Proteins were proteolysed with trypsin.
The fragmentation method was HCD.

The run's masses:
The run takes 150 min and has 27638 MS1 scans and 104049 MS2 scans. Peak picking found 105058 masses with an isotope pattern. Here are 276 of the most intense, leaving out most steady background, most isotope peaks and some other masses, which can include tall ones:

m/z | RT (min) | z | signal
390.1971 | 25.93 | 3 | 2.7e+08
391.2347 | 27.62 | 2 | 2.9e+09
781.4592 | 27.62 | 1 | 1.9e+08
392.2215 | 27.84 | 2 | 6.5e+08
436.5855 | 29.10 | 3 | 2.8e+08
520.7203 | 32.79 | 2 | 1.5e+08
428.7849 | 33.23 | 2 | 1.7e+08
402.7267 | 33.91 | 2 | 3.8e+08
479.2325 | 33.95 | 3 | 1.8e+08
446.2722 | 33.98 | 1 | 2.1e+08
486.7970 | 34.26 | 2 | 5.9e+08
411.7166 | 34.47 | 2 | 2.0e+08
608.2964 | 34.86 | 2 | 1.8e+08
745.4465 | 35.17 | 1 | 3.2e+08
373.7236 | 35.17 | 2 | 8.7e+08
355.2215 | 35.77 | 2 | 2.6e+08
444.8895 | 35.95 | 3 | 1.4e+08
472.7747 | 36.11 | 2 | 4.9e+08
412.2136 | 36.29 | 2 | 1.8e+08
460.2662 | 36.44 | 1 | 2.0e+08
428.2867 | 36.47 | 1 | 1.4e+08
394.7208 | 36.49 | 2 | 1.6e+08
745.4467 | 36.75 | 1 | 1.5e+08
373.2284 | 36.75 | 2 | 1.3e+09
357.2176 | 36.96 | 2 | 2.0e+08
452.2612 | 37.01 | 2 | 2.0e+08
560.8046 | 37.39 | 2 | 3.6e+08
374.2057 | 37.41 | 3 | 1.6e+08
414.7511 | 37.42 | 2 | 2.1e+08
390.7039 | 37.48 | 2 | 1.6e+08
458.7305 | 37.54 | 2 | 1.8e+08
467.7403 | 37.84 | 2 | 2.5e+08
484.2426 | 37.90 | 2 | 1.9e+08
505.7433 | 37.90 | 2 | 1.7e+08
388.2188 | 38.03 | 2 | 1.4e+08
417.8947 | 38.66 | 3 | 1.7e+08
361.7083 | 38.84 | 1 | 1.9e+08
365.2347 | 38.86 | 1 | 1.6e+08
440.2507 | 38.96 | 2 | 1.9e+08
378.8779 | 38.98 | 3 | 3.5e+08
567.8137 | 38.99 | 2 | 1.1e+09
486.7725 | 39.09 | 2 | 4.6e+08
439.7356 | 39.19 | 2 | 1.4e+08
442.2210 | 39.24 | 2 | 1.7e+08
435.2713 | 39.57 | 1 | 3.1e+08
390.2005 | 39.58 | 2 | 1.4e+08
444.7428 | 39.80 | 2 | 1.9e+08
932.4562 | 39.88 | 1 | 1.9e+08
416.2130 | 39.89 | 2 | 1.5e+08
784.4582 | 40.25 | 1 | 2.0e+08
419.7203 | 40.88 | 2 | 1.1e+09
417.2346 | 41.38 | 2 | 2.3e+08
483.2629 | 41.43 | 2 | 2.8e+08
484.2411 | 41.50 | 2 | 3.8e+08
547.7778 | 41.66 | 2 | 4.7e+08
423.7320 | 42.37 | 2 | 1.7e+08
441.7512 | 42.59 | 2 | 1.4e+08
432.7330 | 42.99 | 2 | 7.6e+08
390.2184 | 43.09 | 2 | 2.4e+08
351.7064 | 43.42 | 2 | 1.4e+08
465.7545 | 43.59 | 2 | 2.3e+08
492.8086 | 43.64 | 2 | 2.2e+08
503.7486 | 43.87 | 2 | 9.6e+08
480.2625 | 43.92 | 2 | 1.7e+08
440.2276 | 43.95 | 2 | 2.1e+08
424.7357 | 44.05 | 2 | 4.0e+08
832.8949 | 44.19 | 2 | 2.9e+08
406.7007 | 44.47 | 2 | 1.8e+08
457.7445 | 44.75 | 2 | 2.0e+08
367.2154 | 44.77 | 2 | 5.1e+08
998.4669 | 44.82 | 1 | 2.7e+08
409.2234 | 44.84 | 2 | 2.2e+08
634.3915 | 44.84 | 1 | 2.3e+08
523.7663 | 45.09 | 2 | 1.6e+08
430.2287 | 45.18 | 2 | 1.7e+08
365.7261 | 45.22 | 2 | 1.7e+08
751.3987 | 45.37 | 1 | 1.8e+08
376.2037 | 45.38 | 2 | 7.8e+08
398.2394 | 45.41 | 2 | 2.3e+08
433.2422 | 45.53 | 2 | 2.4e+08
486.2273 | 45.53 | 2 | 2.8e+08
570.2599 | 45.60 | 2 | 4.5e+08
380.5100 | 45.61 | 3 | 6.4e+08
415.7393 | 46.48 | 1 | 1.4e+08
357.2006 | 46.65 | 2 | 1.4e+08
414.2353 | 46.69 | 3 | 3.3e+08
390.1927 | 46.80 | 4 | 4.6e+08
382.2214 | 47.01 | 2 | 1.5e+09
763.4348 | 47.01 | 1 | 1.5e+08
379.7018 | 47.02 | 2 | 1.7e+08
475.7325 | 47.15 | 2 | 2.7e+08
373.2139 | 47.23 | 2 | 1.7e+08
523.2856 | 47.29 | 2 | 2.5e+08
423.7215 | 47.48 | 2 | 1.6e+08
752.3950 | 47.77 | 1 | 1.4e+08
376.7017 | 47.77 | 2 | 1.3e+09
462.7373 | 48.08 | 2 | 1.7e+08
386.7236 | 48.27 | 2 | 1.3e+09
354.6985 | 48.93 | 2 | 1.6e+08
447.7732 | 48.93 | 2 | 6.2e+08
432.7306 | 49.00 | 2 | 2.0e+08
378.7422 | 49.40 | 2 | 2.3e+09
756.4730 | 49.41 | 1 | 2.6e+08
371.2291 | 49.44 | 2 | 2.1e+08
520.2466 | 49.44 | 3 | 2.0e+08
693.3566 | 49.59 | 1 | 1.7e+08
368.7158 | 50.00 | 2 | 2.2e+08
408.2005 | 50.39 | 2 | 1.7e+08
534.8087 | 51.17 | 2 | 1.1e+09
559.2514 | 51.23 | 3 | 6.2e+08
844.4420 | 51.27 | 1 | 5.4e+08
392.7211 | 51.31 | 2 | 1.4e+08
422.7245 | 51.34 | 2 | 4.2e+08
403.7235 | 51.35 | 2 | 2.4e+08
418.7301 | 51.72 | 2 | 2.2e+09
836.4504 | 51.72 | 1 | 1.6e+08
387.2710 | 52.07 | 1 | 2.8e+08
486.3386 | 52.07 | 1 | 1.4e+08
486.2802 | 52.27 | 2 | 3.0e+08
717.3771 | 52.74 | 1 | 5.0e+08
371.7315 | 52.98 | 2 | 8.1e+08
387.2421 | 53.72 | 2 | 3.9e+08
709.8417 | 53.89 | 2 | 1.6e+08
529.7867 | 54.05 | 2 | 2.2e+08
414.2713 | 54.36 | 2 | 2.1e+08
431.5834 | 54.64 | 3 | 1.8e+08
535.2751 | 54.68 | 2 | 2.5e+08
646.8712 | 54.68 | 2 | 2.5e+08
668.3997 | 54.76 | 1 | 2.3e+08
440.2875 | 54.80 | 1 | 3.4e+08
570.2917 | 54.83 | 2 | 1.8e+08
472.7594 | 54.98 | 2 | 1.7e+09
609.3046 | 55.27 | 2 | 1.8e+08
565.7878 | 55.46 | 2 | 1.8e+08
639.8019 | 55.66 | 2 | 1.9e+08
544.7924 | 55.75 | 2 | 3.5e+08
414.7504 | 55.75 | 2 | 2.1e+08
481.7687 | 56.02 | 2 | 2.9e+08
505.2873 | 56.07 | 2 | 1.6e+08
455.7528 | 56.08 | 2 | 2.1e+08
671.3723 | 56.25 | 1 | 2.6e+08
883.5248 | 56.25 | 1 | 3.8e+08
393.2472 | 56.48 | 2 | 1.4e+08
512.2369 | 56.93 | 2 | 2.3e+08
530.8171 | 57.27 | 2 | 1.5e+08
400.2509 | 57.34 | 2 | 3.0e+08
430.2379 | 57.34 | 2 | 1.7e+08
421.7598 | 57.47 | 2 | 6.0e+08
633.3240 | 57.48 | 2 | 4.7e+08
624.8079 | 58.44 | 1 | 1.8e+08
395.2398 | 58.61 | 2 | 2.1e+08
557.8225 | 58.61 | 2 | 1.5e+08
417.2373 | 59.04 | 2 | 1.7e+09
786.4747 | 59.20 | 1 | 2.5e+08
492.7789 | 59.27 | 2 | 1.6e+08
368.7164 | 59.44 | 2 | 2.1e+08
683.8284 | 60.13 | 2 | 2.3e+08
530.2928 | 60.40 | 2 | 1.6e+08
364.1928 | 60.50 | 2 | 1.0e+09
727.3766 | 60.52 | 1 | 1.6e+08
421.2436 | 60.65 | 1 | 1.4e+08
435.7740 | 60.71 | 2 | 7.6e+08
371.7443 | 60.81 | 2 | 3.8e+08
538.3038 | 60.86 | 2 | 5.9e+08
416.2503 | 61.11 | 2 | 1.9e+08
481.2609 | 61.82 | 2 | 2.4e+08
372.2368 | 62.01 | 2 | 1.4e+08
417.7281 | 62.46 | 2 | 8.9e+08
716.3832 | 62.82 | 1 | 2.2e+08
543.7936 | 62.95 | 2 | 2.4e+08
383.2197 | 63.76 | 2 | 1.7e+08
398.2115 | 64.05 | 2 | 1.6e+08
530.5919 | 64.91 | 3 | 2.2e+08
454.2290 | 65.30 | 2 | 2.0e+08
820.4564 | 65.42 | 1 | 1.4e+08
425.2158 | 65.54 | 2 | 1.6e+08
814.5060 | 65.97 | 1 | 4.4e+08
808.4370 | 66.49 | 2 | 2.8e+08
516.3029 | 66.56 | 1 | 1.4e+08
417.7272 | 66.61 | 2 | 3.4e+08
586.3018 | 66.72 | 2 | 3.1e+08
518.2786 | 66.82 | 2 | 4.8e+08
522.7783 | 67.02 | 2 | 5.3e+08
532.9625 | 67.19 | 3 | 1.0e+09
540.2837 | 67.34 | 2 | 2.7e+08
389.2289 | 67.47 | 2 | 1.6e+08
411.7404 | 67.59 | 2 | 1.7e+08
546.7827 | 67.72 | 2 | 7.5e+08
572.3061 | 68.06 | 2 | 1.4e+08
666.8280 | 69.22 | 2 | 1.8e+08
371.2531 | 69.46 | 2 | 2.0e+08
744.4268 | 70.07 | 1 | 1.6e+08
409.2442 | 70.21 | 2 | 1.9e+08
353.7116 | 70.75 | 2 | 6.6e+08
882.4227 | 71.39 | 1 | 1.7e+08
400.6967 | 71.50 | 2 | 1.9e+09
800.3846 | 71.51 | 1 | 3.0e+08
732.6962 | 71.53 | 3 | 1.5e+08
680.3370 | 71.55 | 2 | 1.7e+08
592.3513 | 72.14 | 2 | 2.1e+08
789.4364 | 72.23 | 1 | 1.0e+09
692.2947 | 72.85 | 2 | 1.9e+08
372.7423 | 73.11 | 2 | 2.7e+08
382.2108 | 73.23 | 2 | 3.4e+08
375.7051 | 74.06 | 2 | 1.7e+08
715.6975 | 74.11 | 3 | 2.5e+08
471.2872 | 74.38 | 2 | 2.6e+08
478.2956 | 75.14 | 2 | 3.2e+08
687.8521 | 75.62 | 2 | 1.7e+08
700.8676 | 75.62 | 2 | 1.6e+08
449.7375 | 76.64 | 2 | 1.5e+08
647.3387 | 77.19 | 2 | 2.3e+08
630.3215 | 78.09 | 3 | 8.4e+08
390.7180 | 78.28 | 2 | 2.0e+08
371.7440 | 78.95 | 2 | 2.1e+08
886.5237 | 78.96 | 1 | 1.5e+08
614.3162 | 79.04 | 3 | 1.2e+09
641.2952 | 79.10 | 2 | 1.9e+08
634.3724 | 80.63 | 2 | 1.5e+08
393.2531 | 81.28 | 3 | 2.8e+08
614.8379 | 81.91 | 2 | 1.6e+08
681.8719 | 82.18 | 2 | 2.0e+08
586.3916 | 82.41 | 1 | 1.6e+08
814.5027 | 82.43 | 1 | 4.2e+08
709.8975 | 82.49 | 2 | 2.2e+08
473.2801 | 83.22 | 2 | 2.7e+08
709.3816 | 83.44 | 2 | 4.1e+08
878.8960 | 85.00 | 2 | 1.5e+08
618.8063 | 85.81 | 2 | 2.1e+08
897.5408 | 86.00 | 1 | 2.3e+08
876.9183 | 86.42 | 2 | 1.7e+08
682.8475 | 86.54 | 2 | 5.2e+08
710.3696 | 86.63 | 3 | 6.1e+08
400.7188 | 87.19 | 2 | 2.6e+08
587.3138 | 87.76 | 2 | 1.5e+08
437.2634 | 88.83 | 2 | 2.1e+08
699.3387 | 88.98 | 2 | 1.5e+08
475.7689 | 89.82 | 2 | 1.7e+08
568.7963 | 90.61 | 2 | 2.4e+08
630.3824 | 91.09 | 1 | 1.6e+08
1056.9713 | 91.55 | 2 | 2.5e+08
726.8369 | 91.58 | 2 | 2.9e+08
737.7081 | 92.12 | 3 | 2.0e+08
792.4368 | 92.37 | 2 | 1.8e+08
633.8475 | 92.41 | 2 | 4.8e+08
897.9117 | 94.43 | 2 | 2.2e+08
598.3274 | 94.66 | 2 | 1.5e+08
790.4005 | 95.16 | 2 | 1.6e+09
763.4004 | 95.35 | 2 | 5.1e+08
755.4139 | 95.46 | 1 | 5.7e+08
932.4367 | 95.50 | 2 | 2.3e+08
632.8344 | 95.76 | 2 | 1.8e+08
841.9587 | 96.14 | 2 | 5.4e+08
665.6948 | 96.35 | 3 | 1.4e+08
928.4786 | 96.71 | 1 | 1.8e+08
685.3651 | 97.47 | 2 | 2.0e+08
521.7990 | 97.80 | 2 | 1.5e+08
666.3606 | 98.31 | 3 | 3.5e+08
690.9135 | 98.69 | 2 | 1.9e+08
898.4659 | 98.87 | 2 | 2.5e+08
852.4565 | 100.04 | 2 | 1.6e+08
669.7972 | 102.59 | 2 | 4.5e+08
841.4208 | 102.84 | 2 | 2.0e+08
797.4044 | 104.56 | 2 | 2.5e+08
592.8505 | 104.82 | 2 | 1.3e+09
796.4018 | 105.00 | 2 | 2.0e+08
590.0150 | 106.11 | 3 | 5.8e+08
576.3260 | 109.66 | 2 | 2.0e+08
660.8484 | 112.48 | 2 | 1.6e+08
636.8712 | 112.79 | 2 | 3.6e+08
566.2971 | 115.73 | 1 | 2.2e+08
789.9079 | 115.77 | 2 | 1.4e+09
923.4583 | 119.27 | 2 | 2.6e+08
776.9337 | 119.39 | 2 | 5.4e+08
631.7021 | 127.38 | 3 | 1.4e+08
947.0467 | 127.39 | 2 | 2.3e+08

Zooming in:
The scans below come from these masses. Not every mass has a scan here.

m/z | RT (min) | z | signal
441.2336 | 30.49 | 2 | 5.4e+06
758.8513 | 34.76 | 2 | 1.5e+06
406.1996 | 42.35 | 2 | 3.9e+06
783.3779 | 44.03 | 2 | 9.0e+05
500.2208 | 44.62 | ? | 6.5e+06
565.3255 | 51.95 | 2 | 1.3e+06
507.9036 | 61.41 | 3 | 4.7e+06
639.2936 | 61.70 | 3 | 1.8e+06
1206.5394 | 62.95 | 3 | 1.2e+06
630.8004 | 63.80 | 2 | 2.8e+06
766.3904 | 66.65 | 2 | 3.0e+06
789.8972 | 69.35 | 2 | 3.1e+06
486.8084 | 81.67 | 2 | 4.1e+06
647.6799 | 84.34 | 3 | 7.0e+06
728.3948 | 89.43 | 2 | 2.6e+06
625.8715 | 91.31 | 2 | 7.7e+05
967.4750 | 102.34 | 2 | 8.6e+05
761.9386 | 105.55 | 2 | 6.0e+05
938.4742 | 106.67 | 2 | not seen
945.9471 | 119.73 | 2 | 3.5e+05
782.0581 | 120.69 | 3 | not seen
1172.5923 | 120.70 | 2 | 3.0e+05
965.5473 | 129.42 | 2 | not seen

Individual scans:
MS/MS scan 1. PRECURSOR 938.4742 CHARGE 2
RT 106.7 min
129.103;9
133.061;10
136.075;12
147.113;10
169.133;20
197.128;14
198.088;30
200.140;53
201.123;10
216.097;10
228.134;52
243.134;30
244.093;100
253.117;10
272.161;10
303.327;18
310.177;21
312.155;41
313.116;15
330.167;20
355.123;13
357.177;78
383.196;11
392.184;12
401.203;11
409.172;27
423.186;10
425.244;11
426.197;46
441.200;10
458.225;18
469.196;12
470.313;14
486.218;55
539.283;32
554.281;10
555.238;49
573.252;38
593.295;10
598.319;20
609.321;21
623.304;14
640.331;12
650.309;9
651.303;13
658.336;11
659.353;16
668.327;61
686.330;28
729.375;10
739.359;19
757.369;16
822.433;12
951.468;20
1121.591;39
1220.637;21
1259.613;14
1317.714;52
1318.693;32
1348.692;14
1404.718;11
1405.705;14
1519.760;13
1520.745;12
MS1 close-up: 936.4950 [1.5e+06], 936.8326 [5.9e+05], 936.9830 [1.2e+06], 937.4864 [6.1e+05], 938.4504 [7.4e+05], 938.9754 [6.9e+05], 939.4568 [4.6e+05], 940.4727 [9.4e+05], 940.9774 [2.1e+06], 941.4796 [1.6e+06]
Ranked matches:
1. NLEDSPVGLENVALDYK (99%)
Identified fragments:
129.103: y_1-H2O+
136.075: imm(Y)
147.113: y_1+
200.140: a_2+
228.134: b_2+
310.177: y_2+
357.177: b_3+
392.184: internal LDY
609.321: y_5+
659.353: y_12++
822.433: y_7+
951.468: y_8+
1121.591: y_10+
1220.637: y_11+
1317.714: y_12+
1404.718: y_13+
1519.760: y_14+

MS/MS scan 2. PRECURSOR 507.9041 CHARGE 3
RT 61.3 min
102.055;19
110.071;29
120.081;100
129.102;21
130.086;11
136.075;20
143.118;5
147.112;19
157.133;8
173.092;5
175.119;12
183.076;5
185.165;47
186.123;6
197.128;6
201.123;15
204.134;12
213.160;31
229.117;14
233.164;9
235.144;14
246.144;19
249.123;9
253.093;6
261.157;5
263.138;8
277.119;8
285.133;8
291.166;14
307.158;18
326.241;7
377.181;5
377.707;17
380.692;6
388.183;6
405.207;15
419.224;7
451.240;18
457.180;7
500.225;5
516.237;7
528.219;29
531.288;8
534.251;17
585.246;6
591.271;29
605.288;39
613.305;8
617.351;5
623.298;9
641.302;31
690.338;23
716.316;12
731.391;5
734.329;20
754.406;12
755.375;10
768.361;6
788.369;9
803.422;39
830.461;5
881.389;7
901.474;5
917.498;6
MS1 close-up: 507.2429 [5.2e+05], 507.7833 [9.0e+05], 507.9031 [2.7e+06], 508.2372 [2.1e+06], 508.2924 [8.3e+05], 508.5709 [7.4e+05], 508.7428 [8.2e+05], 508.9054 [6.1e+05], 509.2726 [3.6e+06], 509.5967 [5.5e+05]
Ranked matches:
1. FGHDAIFEAENSGK (99%)
Identified fragments:
102.055: imm(E)
110.071: imm(H)
120.081: imm(F)
129.102: y_1-H2O+
130.086: y_1-NH3+
147.112: y_1+
186.123: y_2-H2O+
204.134: y_2+
233.164: internal IF-CO
249.123: internal FE-CO
253.093: internal HD
261.157: internal IF
277.119: internal FE
291.166: y_3+
388.183: y_4-NH3+
405.207: y_4+
457.180: b_4+
500.225: a_5+
516.237: y_5-H2O+
528.219: b_5+
534.251: y_5+
605.288: y_6+
613.305: a_6+
623.298: b_6-H2O+
641.302: b_6+
716.316: y_7-H2O+
734.329: y_7+
788.369: b_7+
881.389: y_8+

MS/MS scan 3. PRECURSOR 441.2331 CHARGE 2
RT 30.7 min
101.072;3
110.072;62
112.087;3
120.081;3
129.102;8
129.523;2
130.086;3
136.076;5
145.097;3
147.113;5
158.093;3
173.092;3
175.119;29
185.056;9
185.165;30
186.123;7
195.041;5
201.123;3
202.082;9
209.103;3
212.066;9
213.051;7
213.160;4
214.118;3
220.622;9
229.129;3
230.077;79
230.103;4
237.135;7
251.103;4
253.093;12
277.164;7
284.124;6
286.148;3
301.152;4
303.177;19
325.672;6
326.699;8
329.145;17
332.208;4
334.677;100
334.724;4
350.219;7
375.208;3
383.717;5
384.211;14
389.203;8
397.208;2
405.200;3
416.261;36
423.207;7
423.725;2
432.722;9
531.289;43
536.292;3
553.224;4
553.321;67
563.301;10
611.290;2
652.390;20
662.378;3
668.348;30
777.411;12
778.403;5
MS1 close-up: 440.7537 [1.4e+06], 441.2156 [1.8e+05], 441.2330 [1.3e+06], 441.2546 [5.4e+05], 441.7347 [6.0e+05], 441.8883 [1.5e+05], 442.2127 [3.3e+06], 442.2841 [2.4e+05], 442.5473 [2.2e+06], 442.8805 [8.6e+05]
Ranked matches:
1. NVDHQLR (60%)
Identified fragments:
101.072: imm(Q)
110.072: imm(H)
112.087: imm(R-NH3)
158.093: y_1-NH3+
175.119: y_1+
186.123: a_2+
214.118: b_2+
253.093: internal DH
277.164: y_4++
301.152: a_3+
325.672: y_5-H2O++
329.145: b_3+
334.677: y_5++
375.208: y_6-H2O++
384.211: y_6++
416.261: y_3+
432.722: precursor-NH3++
536.292: y_4-NH3+
553.321: y_4+
668.348: y_5+

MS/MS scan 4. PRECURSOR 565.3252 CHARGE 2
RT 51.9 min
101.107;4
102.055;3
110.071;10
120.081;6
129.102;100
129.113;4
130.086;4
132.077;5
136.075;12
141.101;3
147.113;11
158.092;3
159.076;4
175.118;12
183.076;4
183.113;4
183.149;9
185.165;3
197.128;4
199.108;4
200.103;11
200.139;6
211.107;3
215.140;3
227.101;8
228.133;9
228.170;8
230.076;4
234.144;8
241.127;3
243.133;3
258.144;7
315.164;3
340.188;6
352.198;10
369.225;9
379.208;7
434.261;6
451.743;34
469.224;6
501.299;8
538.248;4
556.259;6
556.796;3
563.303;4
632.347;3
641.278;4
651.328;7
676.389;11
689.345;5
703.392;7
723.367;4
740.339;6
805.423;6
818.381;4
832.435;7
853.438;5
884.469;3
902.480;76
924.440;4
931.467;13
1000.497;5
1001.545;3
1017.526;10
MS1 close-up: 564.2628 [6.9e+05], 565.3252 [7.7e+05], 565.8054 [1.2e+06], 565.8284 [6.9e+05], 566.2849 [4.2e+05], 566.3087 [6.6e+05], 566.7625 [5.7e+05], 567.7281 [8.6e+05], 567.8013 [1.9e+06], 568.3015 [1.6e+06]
Ranked matches:
1. KVPELESISK (99%)
Identified fragments:
101.107: a_1+
102.055: imm(E)
129.102: y_1-H2O+
130.086: y_1-NH3+
147.113: y_1+
228.170: b_2+
234.144: y_2+
340.188: b_6-NH3++
434.261: y_4+
451.743: y_8++
556.259: internal PELES
563.303: y_5+
676.389: y_6+
805.423: y_7+
884.469: y_8-H2O+
902.480: y_8+
1001.545: y_9+

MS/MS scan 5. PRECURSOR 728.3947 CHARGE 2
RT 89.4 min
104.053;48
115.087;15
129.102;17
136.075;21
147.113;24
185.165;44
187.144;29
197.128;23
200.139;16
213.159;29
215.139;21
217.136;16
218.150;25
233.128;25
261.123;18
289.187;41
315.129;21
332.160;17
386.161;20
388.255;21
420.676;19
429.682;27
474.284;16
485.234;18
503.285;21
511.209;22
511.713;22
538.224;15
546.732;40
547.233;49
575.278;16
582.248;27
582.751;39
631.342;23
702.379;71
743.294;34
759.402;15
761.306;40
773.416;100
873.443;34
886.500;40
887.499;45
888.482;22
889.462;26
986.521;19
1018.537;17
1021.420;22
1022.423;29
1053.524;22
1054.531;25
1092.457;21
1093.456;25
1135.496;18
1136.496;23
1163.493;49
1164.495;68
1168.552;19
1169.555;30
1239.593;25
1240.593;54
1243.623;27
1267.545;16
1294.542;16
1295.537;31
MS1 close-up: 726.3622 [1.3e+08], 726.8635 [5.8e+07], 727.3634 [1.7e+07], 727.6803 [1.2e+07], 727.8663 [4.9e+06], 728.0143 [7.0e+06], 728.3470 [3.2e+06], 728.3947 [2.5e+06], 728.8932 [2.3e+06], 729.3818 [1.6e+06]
Ranked matches:
1. VLADALNAINNAEK (85%)
Identified fragments:
129.102: y_1-H2O+
147.113: y_1+
185.165: a_2+
213.159: b_2+
575.278: y_5+
759.402: y_7+
873.443: y_8+
986.521: y_9+
1243.623: y_12+

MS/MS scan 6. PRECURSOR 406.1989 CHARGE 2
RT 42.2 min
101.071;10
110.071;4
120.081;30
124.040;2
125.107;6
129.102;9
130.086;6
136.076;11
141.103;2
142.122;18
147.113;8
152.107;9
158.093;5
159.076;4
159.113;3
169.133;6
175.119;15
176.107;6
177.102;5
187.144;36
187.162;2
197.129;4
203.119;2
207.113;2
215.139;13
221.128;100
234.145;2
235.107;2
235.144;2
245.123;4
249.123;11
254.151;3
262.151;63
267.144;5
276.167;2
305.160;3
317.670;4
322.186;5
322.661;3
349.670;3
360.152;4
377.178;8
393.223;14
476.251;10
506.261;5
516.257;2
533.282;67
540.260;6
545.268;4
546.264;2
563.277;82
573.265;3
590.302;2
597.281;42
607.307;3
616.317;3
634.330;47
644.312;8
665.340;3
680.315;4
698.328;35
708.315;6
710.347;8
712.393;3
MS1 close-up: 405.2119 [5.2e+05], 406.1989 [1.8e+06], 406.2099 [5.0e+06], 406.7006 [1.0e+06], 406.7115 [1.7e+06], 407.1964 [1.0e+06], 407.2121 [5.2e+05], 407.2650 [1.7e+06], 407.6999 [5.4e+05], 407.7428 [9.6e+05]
Ranked matches:
1. TFSVDSR (99%)
Identified fragments:
120.081: imm(F)
158.093: y_1-NH3+
175.119: y_1+
207.113: internal FS-CO
221.128: a_2+
235.107: internal FS
245.123: y_2-NH3+
249.123: b_2+
262.151: y_2+
360.152: y_3-NH3+
377.178: y_3+
545.268: y_5-H2O+
563.277: y_5+
710.347: y_6+

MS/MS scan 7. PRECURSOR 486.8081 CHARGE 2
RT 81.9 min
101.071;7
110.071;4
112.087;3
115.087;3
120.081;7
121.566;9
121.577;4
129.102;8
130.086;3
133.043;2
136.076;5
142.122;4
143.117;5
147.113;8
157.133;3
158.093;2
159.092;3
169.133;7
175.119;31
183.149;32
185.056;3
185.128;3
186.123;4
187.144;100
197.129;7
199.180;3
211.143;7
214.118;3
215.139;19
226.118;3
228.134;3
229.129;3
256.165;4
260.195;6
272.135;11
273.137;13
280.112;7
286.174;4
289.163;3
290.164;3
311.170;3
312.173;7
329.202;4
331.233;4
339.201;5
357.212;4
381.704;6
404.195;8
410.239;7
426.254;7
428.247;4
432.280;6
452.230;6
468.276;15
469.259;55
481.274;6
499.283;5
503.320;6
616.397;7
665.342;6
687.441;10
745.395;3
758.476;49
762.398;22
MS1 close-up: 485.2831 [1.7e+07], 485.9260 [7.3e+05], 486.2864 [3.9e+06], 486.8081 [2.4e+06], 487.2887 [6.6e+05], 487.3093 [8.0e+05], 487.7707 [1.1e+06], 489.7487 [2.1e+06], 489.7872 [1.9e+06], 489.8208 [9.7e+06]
Ranked matches: unassigned

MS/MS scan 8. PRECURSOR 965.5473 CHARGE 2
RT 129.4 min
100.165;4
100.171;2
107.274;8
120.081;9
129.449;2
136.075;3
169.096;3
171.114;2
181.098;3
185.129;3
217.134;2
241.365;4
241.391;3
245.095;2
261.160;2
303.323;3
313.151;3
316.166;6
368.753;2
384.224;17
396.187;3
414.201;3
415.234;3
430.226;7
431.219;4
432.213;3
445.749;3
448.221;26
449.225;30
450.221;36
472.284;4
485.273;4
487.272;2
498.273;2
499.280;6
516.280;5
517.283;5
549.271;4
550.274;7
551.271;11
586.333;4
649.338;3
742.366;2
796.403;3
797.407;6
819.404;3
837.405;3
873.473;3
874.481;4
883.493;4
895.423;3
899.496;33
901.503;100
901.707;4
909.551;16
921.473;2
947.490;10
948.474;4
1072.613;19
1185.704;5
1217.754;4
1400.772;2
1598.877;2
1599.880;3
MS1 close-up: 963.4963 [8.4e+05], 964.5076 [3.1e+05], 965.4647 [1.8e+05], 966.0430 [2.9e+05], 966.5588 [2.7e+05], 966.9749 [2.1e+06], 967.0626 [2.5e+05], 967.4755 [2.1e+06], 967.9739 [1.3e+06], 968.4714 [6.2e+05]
Ranked matches:
1. LAFPTNTIYPLLNPSLR (90%)
Identified fragments:
120.081: imm(F)
136.075: imm(Y)
185.129: b_2+
472.284: y_4+
586.333: y_5+
873.473: y_15++
909.551: y_8+
1072.613: y_9+
1185.704: y_10+
1400.772: y_12+
1598.877: y_14+
1599.880: y_14+ iso1

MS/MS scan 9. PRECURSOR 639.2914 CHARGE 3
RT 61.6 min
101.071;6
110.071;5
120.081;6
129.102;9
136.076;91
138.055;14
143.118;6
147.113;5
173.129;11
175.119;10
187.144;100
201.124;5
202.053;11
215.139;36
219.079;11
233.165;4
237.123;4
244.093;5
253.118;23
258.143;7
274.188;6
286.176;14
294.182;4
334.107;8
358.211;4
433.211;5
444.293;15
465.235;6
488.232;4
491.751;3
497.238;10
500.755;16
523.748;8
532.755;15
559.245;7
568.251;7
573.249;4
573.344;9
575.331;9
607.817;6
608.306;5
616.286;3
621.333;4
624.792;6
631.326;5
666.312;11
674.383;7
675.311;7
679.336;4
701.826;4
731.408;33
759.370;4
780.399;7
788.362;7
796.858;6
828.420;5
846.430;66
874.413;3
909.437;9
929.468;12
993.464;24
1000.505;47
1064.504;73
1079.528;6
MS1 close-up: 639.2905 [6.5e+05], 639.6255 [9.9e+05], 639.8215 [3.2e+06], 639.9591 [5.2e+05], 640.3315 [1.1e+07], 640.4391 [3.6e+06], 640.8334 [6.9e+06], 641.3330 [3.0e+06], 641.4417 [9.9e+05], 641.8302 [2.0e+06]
Ranked matches:
1. GHSHIVQDC(cam)TLTADGAYA (85%)
Identified fragments:
101.071: imm(Q)
110.071: imm(H)
136.076: imm(Y)
244.093: internal ADG
253.118: y_2+
286.176: internal LTA
559.245: b_10-H2O++
568.251: b_10++
624.792: b_11++
631.326: b_6+
666.312: b_12-H2O++
675.311: b_12++
701.826: b_13-H2O++
796.858: b_15++
874.413: b_8+

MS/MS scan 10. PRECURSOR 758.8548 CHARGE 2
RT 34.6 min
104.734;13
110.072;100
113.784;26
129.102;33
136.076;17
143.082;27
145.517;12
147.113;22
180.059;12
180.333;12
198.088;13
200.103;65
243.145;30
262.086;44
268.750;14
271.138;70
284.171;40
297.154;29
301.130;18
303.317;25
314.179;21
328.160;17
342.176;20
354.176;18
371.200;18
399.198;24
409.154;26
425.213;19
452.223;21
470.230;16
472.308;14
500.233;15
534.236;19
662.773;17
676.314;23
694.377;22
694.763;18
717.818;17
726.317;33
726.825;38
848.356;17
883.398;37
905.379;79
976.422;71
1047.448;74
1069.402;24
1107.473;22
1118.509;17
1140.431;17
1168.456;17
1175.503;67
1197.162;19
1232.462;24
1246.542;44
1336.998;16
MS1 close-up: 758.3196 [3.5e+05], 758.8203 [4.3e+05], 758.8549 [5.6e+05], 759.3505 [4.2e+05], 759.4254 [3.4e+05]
Ranked matches:
1. AAGAAGAAAGGDAAEEEK (90%)
Identified fragments:
129.102: y_1-H2O+
143.082: b_2+
147.113: y_1+
200.103: b_3+
243.145: a_4+
271.138: b_4+
314.179: a_5+
342.176: b_5+
371.200: a_6+
399.198: b_6+
452.223: b_7-H2O+
470.230: b_7+
534.236: y_4+
676.314: y_6+
848.356: y_8+
905.379: y_9+
976.422: y_10+
1047.448: y_11+
1118.509: y_12+
1175.503: y_13+
1246.542: y_14+

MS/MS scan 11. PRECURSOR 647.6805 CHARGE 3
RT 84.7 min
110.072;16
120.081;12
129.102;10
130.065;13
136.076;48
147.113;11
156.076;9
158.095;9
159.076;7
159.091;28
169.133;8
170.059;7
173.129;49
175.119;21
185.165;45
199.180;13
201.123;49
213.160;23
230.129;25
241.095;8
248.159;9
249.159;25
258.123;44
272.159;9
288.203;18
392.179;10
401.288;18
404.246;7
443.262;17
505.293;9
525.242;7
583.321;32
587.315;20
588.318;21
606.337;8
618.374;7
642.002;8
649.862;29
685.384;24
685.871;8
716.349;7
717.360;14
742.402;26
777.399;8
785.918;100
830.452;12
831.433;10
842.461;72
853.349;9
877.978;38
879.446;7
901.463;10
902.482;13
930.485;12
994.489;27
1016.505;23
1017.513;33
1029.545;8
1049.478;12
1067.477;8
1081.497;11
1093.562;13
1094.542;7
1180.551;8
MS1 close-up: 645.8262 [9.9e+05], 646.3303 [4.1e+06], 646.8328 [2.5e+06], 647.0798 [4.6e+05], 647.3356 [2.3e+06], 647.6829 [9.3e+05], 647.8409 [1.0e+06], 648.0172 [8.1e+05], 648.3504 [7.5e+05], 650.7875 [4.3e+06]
Ranked matches:
1. WAISNASSGGLQRPDIIR (99%)
Identified fragments:
159.091: imm(W)
175.119: y_1+
230.129: a_2+
258.123: b_2+
272.159: internal AIS
288.203: y_2+
401.288: y_3+
642.002: precursor-NH3+++
649.862: y_12++
685.384: y_13++
742.402: y_14++
777.399: y_15-NH3++
785.918: y_15++
842.461: y_16++
877.978: y_17++

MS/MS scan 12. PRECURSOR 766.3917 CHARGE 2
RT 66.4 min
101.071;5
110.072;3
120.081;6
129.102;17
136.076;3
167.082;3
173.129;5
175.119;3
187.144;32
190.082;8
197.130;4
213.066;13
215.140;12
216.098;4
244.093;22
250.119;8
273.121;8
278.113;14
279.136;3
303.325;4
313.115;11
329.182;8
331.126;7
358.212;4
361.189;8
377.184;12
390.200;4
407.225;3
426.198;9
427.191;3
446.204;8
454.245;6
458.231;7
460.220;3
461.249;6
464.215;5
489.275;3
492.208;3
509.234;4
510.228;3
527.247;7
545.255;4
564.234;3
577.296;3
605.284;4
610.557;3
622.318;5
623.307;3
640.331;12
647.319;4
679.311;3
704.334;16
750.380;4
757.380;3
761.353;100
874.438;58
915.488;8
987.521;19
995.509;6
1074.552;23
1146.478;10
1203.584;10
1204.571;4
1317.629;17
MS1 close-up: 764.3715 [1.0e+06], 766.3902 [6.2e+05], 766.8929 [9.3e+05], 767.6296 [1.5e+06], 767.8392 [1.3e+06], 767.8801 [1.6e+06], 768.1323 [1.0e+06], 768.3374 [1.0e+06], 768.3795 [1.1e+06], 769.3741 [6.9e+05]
Ranked matches:
1. TINESLIGGGETANR (99%)
Identified fragments:
175.119: y_1+
187.144: a_2+
197.130: b_2-H2O+
215.140: b_2+
216.098: internal NE-CO
244.093: internal NE
313.115: internal NES-H2O
329.182: b_3+
331.126: internal NES
458.231: b_4+
461.249: y_4+
527.247: b_5-H2O+
545.255: b_5+
640.331: b_6-H2O+
647.319: y_6+
704.334: y_7+
757.380: precursor-H2O++
761.353: y_8+
874.438: y_9+
987.521: y_10+
1074.552: y_11+
1203.584: y_12+
1317.629: y_13+

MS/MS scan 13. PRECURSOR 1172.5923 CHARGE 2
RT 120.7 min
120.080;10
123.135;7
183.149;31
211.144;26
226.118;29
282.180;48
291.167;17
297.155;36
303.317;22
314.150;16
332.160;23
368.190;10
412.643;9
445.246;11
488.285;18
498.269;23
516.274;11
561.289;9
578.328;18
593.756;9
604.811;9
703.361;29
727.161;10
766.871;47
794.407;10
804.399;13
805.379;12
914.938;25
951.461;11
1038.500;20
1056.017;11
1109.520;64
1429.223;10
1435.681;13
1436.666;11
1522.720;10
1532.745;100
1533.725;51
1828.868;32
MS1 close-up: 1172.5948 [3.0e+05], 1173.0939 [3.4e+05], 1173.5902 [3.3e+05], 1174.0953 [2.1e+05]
Ranked matches:
1. SFPIAPQAPPNWSFTPSDISGK (90%)
Identified fragments:
120.080: imm(F)
183.149: internal PI-CO
211.144: internal PI
226.118: internal PQ
282.180: internal PIA
291.167: y_3+
297.155: internal APQ
314.150: b_3-H2O+
332.160: b_3+
368.190: internal APQA
445.246: b_4+
488.285: a_5+
498.269: b_5-H2O+
516.274: b_5+
578.328: internal PIAPQA
703.361: y_7+
766.871: y_14++
794.407: b_8-H2O+
804.399: y_8+
914.938: y_17++
951.461: y_9+
1038.500: y_10+
1435.681: y_13+
1522.720: b_14-H2O+
1532.745: y_14+
1828.868: y_17+

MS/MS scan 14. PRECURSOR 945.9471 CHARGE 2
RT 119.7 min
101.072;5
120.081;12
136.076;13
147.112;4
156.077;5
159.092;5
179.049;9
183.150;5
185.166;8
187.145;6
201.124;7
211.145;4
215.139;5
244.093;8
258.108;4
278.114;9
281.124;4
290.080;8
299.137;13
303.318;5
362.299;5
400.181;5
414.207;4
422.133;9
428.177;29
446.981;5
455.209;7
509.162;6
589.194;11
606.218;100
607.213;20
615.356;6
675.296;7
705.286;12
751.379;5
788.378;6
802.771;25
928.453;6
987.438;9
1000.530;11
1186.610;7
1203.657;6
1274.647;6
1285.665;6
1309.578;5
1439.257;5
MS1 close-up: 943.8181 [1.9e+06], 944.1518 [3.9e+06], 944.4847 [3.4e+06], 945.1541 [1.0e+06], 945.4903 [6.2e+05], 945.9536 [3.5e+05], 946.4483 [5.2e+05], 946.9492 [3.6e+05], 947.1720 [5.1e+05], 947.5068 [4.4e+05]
Ranked matches:
1. VILDTGSSNLWVPSNEC(cam) (90%)
Identified fragments:
159.092: imm(W)
179.049: y_1+
185.166: a_2+
244.093: internal NE
281.124: internal PSN-H2O
290.080: y_2-H2O+
299.137: internal PSN
422.133: y_3+
428.177: internal PSNE
509.162: y_4+
589.194: y_5-NH3+
606.218: y_5+
705.286: y_6+
1000.530: b_10+
1186.610: b_11+

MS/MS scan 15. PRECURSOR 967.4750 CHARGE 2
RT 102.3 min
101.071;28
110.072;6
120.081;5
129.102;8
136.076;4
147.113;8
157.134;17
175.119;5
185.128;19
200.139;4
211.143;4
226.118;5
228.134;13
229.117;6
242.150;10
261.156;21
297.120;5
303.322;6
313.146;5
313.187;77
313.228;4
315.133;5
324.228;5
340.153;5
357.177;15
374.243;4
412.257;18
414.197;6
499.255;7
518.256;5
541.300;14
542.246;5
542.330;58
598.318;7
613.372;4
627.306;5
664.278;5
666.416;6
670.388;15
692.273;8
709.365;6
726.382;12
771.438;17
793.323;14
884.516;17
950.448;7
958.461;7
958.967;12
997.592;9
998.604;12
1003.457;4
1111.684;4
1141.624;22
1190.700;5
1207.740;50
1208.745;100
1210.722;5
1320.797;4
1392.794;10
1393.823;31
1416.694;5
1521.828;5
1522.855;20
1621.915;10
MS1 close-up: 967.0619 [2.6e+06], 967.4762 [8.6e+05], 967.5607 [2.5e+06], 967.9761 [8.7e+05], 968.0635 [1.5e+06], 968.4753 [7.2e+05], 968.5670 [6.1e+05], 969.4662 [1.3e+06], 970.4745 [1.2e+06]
Ranked matches:
1. (pyro)-QEWQHTPLSNLVEQNK (90%)
Identified fragments:
101.071: imm(Q)
110.072: imm(H)
129.102: y_1-H2O+
147.113: y_1+
261.156: y_2+
518.256: y_4+
664.278: a_5+
692.273: b_5+
793.323: b_6+
958.461: precursor-H2O++
958.967: precursor-NH3++
1003.457: b_8+
1141.624: y_10+
1416.694: b_12+

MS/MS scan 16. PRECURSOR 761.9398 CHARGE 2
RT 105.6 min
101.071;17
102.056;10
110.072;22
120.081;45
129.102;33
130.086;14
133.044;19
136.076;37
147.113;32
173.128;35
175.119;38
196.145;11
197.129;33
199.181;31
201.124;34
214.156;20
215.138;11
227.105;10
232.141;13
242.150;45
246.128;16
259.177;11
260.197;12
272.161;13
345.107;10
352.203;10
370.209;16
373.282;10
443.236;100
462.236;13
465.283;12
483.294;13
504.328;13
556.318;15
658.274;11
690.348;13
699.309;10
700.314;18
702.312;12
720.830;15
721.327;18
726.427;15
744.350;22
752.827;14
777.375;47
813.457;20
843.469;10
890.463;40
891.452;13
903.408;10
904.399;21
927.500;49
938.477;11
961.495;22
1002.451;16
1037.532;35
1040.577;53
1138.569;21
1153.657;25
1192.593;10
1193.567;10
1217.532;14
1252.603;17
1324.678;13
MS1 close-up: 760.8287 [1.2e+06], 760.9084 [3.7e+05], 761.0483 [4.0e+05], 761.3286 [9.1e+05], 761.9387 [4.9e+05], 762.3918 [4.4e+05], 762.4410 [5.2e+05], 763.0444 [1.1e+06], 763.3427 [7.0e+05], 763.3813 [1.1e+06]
Ranked matches:
1. GALQILNSGIIPGNR (99%)
Identified fragments:
101.071: a_2+
175.119: y_1+
214.156: a_3+
242.150: b_3+
352.203: b_4-H2O+
370.209: b_4+
443.236: y_4+
465.283: b_5-H2O+
483.294: b_5+
556.318: y_5+
726.427: y_7+
813.457: y_8+
927.500: y_9+
1040.577: y_10+
1153.657: y_11+

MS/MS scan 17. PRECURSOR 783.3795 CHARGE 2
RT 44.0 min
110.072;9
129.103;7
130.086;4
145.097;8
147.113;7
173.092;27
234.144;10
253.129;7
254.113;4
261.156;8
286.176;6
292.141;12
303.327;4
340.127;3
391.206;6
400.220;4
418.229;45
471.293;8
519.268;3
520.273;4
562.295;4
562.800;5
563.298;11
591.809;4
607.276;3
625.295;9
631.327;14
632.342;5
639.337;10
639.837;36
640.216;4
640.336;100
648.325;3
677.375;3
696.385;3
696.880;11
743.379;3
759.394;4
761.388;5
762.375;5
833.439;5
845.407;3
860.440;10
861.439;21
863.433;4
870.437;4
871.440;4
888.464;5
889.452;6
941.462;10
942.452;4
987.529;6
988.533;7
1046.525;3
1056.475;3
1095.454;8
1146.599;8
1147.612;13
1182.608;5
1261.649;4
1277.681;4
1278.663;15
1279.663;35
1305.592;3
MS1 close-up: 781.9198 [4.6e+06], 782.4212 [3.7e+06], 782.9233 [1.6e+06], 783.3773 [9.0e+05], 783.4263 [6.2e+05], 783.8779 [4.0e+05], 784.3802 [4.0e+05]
Ranked matches:
1. TALSHDPDEEPINK (99%)
Identified fragments:
110.072: imm(H)
129.103: y_1-H2O+
130.086: y_1-NH3+
145.097: a_2+
147.113: y_1+
173.092: b_2+
261.156: y_2+
286.176: b_3+
471.293: y_4+
607.276: b_6-H2O+
625.295: b_6+
941.462: y_8+
1056.475: y_9+
1095.454: b_10+
1305.592: b_12+

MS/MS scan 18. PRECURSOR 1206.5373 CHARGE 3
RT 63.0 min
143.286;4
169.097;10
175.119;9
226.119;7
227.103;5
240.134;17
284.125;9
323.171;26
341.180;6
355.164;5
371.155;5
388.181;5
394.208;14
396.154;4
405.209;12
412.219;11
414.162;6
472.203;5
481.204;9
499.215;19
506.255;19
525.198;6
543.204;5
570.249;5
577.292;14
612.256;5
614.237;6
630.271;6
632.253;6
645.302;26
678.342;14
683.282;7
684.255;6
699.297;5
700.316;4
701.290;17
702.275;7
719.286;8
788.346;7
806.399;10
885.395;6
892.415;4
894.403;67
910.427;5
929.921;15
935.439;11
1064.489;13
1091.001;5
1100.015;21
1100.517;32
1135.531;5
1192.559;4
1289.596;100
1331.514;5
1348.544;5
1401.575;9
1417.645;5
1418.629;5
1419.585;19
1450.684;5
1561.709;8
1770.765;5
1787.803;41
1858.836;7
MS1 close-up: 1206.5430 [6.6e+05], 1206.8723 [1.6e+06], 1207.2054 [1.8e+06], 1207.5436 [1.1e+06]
Ranked matches:
1. ENSTEASPSTDASAAPAATAPEGSQPQEEQTATTER (99%)
Identified fragments:
169.097: internal AP
175.119: y_1+
226.119: internal QP
227.103: internal PE
240.134: internal AAP
284.125: internal PEG
341.180: internal PAAT
371.155: internal PEGS
388.181: y_3-NH3+
405.209: y_3+
412.219: internal PAATA
414.162: b_4-H2O+
472.203: internal PSTDA
499.215: internal PEGSQ
506.255: y_4+
543.204: b_5-H2O+
577.292: y_5+
614.237: b_6-H2O+
632.253: b_6+
645.302: y_11++
678.342: y_6+
700.316: y_12-H2O++
719.286: b_7+
806.399: y_7+
885.395: y_16-H2O++
894.403: y_16++
929.921: y_17++
935.439: y_8+
1064.489: y_9+
1091.001: y_21-H2O++
1100.015: y_21++
1100.517: y_21++ iso1
1135.531: y_22++
1192.559: y_10+
1289.596: y_11+
1331.514: b_14-NH3+
1348.544: b_14+
1401.575: b_15-H2O+
1417.645: y_12+
1419.585: b_15+
1561.709: y_14+
1770.765: y_16-NH3+
1787.803: y_16+
1858.836: y_17+

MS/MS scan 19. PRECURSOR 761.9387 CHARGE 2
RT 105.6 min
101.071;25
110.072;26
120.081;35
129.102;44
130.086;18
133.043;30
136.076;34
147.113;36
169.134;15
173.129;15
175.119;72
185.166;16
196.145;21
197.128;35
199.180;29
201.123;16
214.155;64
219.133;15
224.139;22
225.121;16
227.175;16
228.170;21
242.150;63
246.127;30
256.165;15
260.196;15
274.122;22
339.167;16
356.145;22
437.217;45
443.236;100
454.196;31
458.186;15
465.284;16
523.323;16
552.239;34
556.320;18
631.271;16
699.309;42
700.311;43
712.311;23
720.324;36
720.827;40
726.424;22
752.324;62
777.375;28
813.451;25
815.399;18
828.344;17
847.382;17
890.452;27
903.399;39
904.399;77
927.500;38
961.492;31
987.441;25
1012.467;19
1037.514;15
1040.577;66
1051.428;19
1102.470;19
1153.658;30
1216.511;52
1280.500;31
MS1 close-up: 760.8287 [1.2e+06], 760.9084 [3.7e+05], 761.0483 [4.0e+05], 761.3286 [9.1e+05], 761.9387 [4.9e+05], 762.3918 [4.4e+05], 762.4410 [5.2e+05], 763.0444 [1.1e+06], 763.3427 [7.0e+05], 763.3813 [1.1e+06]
Same precursor as scan 16 and at about the same time. Shared peaks include that scan's y_1+, y_4+, y_5+, y_7+, y_8+, y_9+, y_10+ and y_11+.
Ranked matches:
1. GALQILNSGIIPGNR (99%)
Identified fragments:
101.071: a_2+
175.119: y_1+
214.155: a_3+
224.139: b_3-H2O+
242.150: b_3+
443.236: y_4+
465.284: b_5-H2O+
556.320: y_5+
726.424: y_7+
813.451: y_8+
927.500: y_9+
1040.577: y_10+
1153.658: y_11+

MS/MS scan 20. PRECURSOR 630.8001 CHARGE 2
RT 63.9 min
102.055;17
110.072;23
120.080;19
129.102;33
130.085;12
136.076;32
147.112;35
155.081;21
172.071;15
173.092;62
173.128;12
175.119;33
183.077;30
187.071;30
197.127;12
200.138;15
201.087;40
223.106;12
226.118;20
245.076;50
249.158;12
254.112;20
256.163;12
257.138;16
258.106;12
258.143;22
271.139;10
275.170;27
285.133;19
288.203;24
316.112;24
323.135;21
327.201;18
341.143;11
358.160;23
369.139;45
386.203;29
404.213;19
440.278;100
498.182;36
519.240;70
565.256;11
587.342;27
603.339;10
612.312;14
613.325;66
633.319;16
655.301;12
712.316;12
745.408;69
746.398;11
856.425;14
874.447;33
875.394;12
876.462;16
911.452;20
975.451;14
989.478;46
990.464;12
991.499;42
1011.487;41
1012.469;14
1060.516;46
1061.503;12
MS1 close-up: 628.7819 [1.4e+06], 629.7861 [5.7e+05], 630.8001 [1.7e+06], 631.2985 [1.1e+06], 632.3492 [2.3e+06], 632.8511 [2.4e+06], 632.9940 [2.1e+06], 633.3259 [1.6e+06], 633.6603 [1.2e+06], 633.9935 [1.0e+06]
Ranked matches:
1. EAADELLDEQK (99%)
Identified fragments:
102.055: a_1+
129.102: y_1-H2O+
130.085: y_1-NH3+
147.112: y_1+
173.092: a_2+
183.077: b_2-H2O+
187.071: internal AD
201.087: b_2+
245.076: internal DE
254.112: b_3-H2O+
258.106: internal EQ
258.143: y_2-NH3+
275.170: y_2+
316.112: internal ADE
358.160: internal DEL
369.139: b_4-H2O+
386.203: y_3-H2O+
404.213: y_3+
498.182: b_5-H2O+
519.240: y_4+
745.408: y_6+
874.447: y_7+
989.478: y_8+
1060.516: y_9+

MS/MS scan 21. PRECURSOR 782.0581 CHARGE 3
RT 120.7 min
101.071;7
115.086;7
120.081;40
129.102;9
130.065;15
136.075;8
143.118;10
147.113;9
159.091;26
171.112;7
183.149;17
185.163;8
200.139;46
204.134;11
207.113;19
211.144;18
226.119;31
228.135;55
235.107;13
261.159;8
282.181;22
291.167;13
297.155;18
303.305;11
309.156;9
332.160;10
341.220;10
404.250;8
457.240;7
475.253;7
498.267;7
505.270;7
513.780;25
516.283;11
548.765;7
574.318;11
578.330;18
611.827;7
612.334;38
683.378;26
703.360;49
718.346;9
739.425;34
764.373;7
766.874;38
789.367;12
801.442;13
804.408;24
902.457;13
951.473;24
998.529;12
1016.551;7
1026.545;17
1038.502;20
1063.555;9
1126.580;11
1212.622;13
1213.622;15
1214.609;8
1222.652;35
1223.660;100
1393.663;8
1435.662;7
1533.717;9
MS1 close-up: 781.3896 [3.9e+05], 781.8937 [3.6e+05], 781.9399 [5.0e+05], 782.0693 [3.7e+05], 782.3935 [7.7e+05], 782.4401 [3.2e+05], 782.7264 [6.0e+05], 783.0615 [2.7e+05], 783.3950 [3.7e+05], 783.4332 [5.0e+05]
Same neutral mass as scan 13, in a different charge state and at about the same time. Recurring here: scan 13's b_5+, y_3+, y_7+, y_8+, y_9+, y_10+, y_13+ and y_14++.
Ranked matches:
1. SFPIAPQAPPNWSFTPSDISGK (99%)
Identified fragments:
101.071: imm(Q)
120.081: imm(F)
129.102: y_1-H2O+
147.113: y_1+
159.091: imm(W)
204.134: y_2+
207.113: a_2+
235.107: b_2+
282.181: internal PIA
291.167: y_3+
297.155: internal APQ
309.156: internal PPN
332.160: b_3+
404.250: y_4+
498.267: b_5-H2O+
516.283: b_5+
578.330: internal PIAPQA
703.360: y_7+
718.346: y_13++
766.874: y_14++
804.408: y_8+
951.473: y_9+
1038.502: y_10+
1393.663: b_13+
1435.662: y_13+

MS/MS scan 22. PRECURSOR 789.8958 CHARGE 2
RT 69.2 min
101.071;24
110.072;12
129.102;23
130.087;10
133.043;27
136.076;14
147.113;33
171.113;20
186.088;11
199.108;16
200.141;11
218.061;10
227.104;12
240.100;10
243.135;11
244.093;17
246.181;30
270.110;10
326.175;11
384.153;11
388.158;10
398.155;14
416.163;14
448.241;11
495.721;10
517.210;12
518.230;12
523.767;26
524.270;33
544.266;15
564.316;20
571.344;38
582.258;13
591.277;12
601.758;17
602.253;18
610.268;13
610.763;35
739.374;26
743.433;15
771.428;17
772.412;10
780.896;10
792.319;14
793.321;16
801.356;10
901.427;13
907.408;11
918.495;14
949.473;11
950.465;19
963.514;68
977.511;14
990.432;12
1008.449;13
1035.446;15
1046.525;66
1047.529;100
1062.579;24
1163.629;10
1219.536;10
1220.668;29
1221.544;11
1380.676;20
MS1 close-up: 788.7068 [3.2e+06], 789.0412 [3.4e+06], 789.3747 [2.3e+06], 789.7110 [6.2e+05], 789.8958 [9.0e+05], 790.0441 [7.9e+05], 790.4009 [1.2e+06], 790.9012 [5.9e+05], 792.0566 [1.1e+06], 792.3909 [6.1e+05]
Ranked matches:
1. TPC(cam)GTVGYTAPEVVK (99%)
Identified fragments:
129.102: y_1-H2O+
130.087: y_1-NH3+
133.043: imm(C(cam))
136.076: imm(Y)
147.113: y_1+
171.113: a_2+
199.108: b_2+
246.181: y_2+
398.155: b_4-H2O+
416.163: b_4+
517.210: b_5+
571.344: y_5+
739.374: y_14++
743.433: y_7+
780.896: precursor-H2O++
963.514: y_9+
990.432: b_10-H2O+
1008.449: b_10+
1062.579: y_10+
1163.629: y_11+
1220.668: y_12+
1380.676: y_13+

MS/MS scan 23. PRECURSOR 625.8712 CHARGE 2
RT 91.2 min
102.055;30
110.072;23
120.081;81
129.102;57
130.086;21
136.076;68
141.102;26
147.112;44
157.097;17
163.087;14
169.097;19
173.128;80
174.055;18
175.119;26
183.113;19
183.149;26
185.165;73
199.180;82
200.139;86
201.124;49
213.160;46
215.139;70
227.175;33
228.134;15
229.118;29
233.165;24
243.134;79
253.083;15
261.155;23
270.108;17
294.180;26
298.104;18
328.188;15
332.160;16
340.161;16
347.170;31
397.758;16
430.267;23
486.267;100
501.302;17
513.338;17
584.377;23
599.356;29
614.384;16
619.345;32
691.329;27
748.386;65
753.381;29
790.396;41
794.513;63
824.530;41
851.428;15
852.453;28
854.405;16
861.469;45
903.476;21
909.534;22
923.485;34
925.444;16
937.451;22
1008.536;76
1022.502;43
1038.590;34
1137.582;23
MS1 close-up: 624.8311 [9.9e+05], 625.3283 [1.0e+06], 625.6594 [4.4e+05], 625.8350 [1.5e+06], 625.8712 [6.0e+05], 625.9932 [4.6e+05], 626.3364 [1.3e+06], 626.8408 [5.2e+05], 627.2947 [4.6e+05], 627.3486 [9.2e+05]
Ranked matches:
1. VLEDPIAGPLVK (99%)
Identified fragments:
102.055: imm(E)
129.102: y_1-H2O+
130.086: y_1-NH3+
147.112: y_1+
185.165: a_2+
213.160: b_2+
397.758: y_8++
513.338: y_5+
584.377: y_6+
794.513: y_8+
909.534: y_9+
1038.590: y_10+

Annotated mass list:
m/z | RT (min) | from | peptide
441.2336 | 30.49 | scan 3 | NVDHQLR (uncertain)
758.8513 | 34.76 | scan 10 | AAGAAGAAAGGDAAEEEK
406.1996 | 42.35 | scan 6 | TFSVDSR
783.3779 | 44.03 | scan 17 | TALSHDPDEEPINK
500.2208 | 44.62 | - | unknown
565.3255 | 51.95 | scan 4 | KVPELESISK
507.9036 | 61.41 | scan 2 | FGHDAIFEAENSGK
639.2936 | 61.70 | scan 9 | GHSHIVQDC(cam)TLTADGAYA
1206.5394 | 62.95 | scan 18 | ENSTEASPSTDASAAPAATAPEGSQPQEEQTATTER
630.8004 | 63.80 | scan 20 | EAADELLDEQK
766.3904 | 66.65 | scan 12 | TINESLIGGGETANR
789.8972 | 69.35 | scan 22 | TPC(cam)GTVGYTAPEVVK
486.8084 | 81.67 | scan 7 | unknown
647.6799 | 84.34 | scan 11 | WAISNASSGGLQRPDIIR
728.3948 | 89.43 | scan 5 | VLADALNAINNAEK
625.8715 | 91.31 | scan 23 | VLEDPIAGPLVK
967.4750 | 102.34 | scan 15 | (pyro)-QEWQHTPLSNLVEQNK
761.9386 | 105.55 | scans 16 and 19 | GALQILNSGIIPGNR
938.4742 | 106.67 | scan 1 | NLEDSPVGLENVALDYK
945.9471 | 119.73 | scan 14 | VILDTGSSNLWVPSNEC(cam)
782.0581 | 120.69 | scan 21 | SFPIAPQAPPNWSFTPSDISGK
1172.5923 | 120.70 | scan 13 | SFPIAPQAPPNWSFTPSDISGK
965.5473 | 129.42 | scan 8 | LAFPTNTIYPLLNPSLR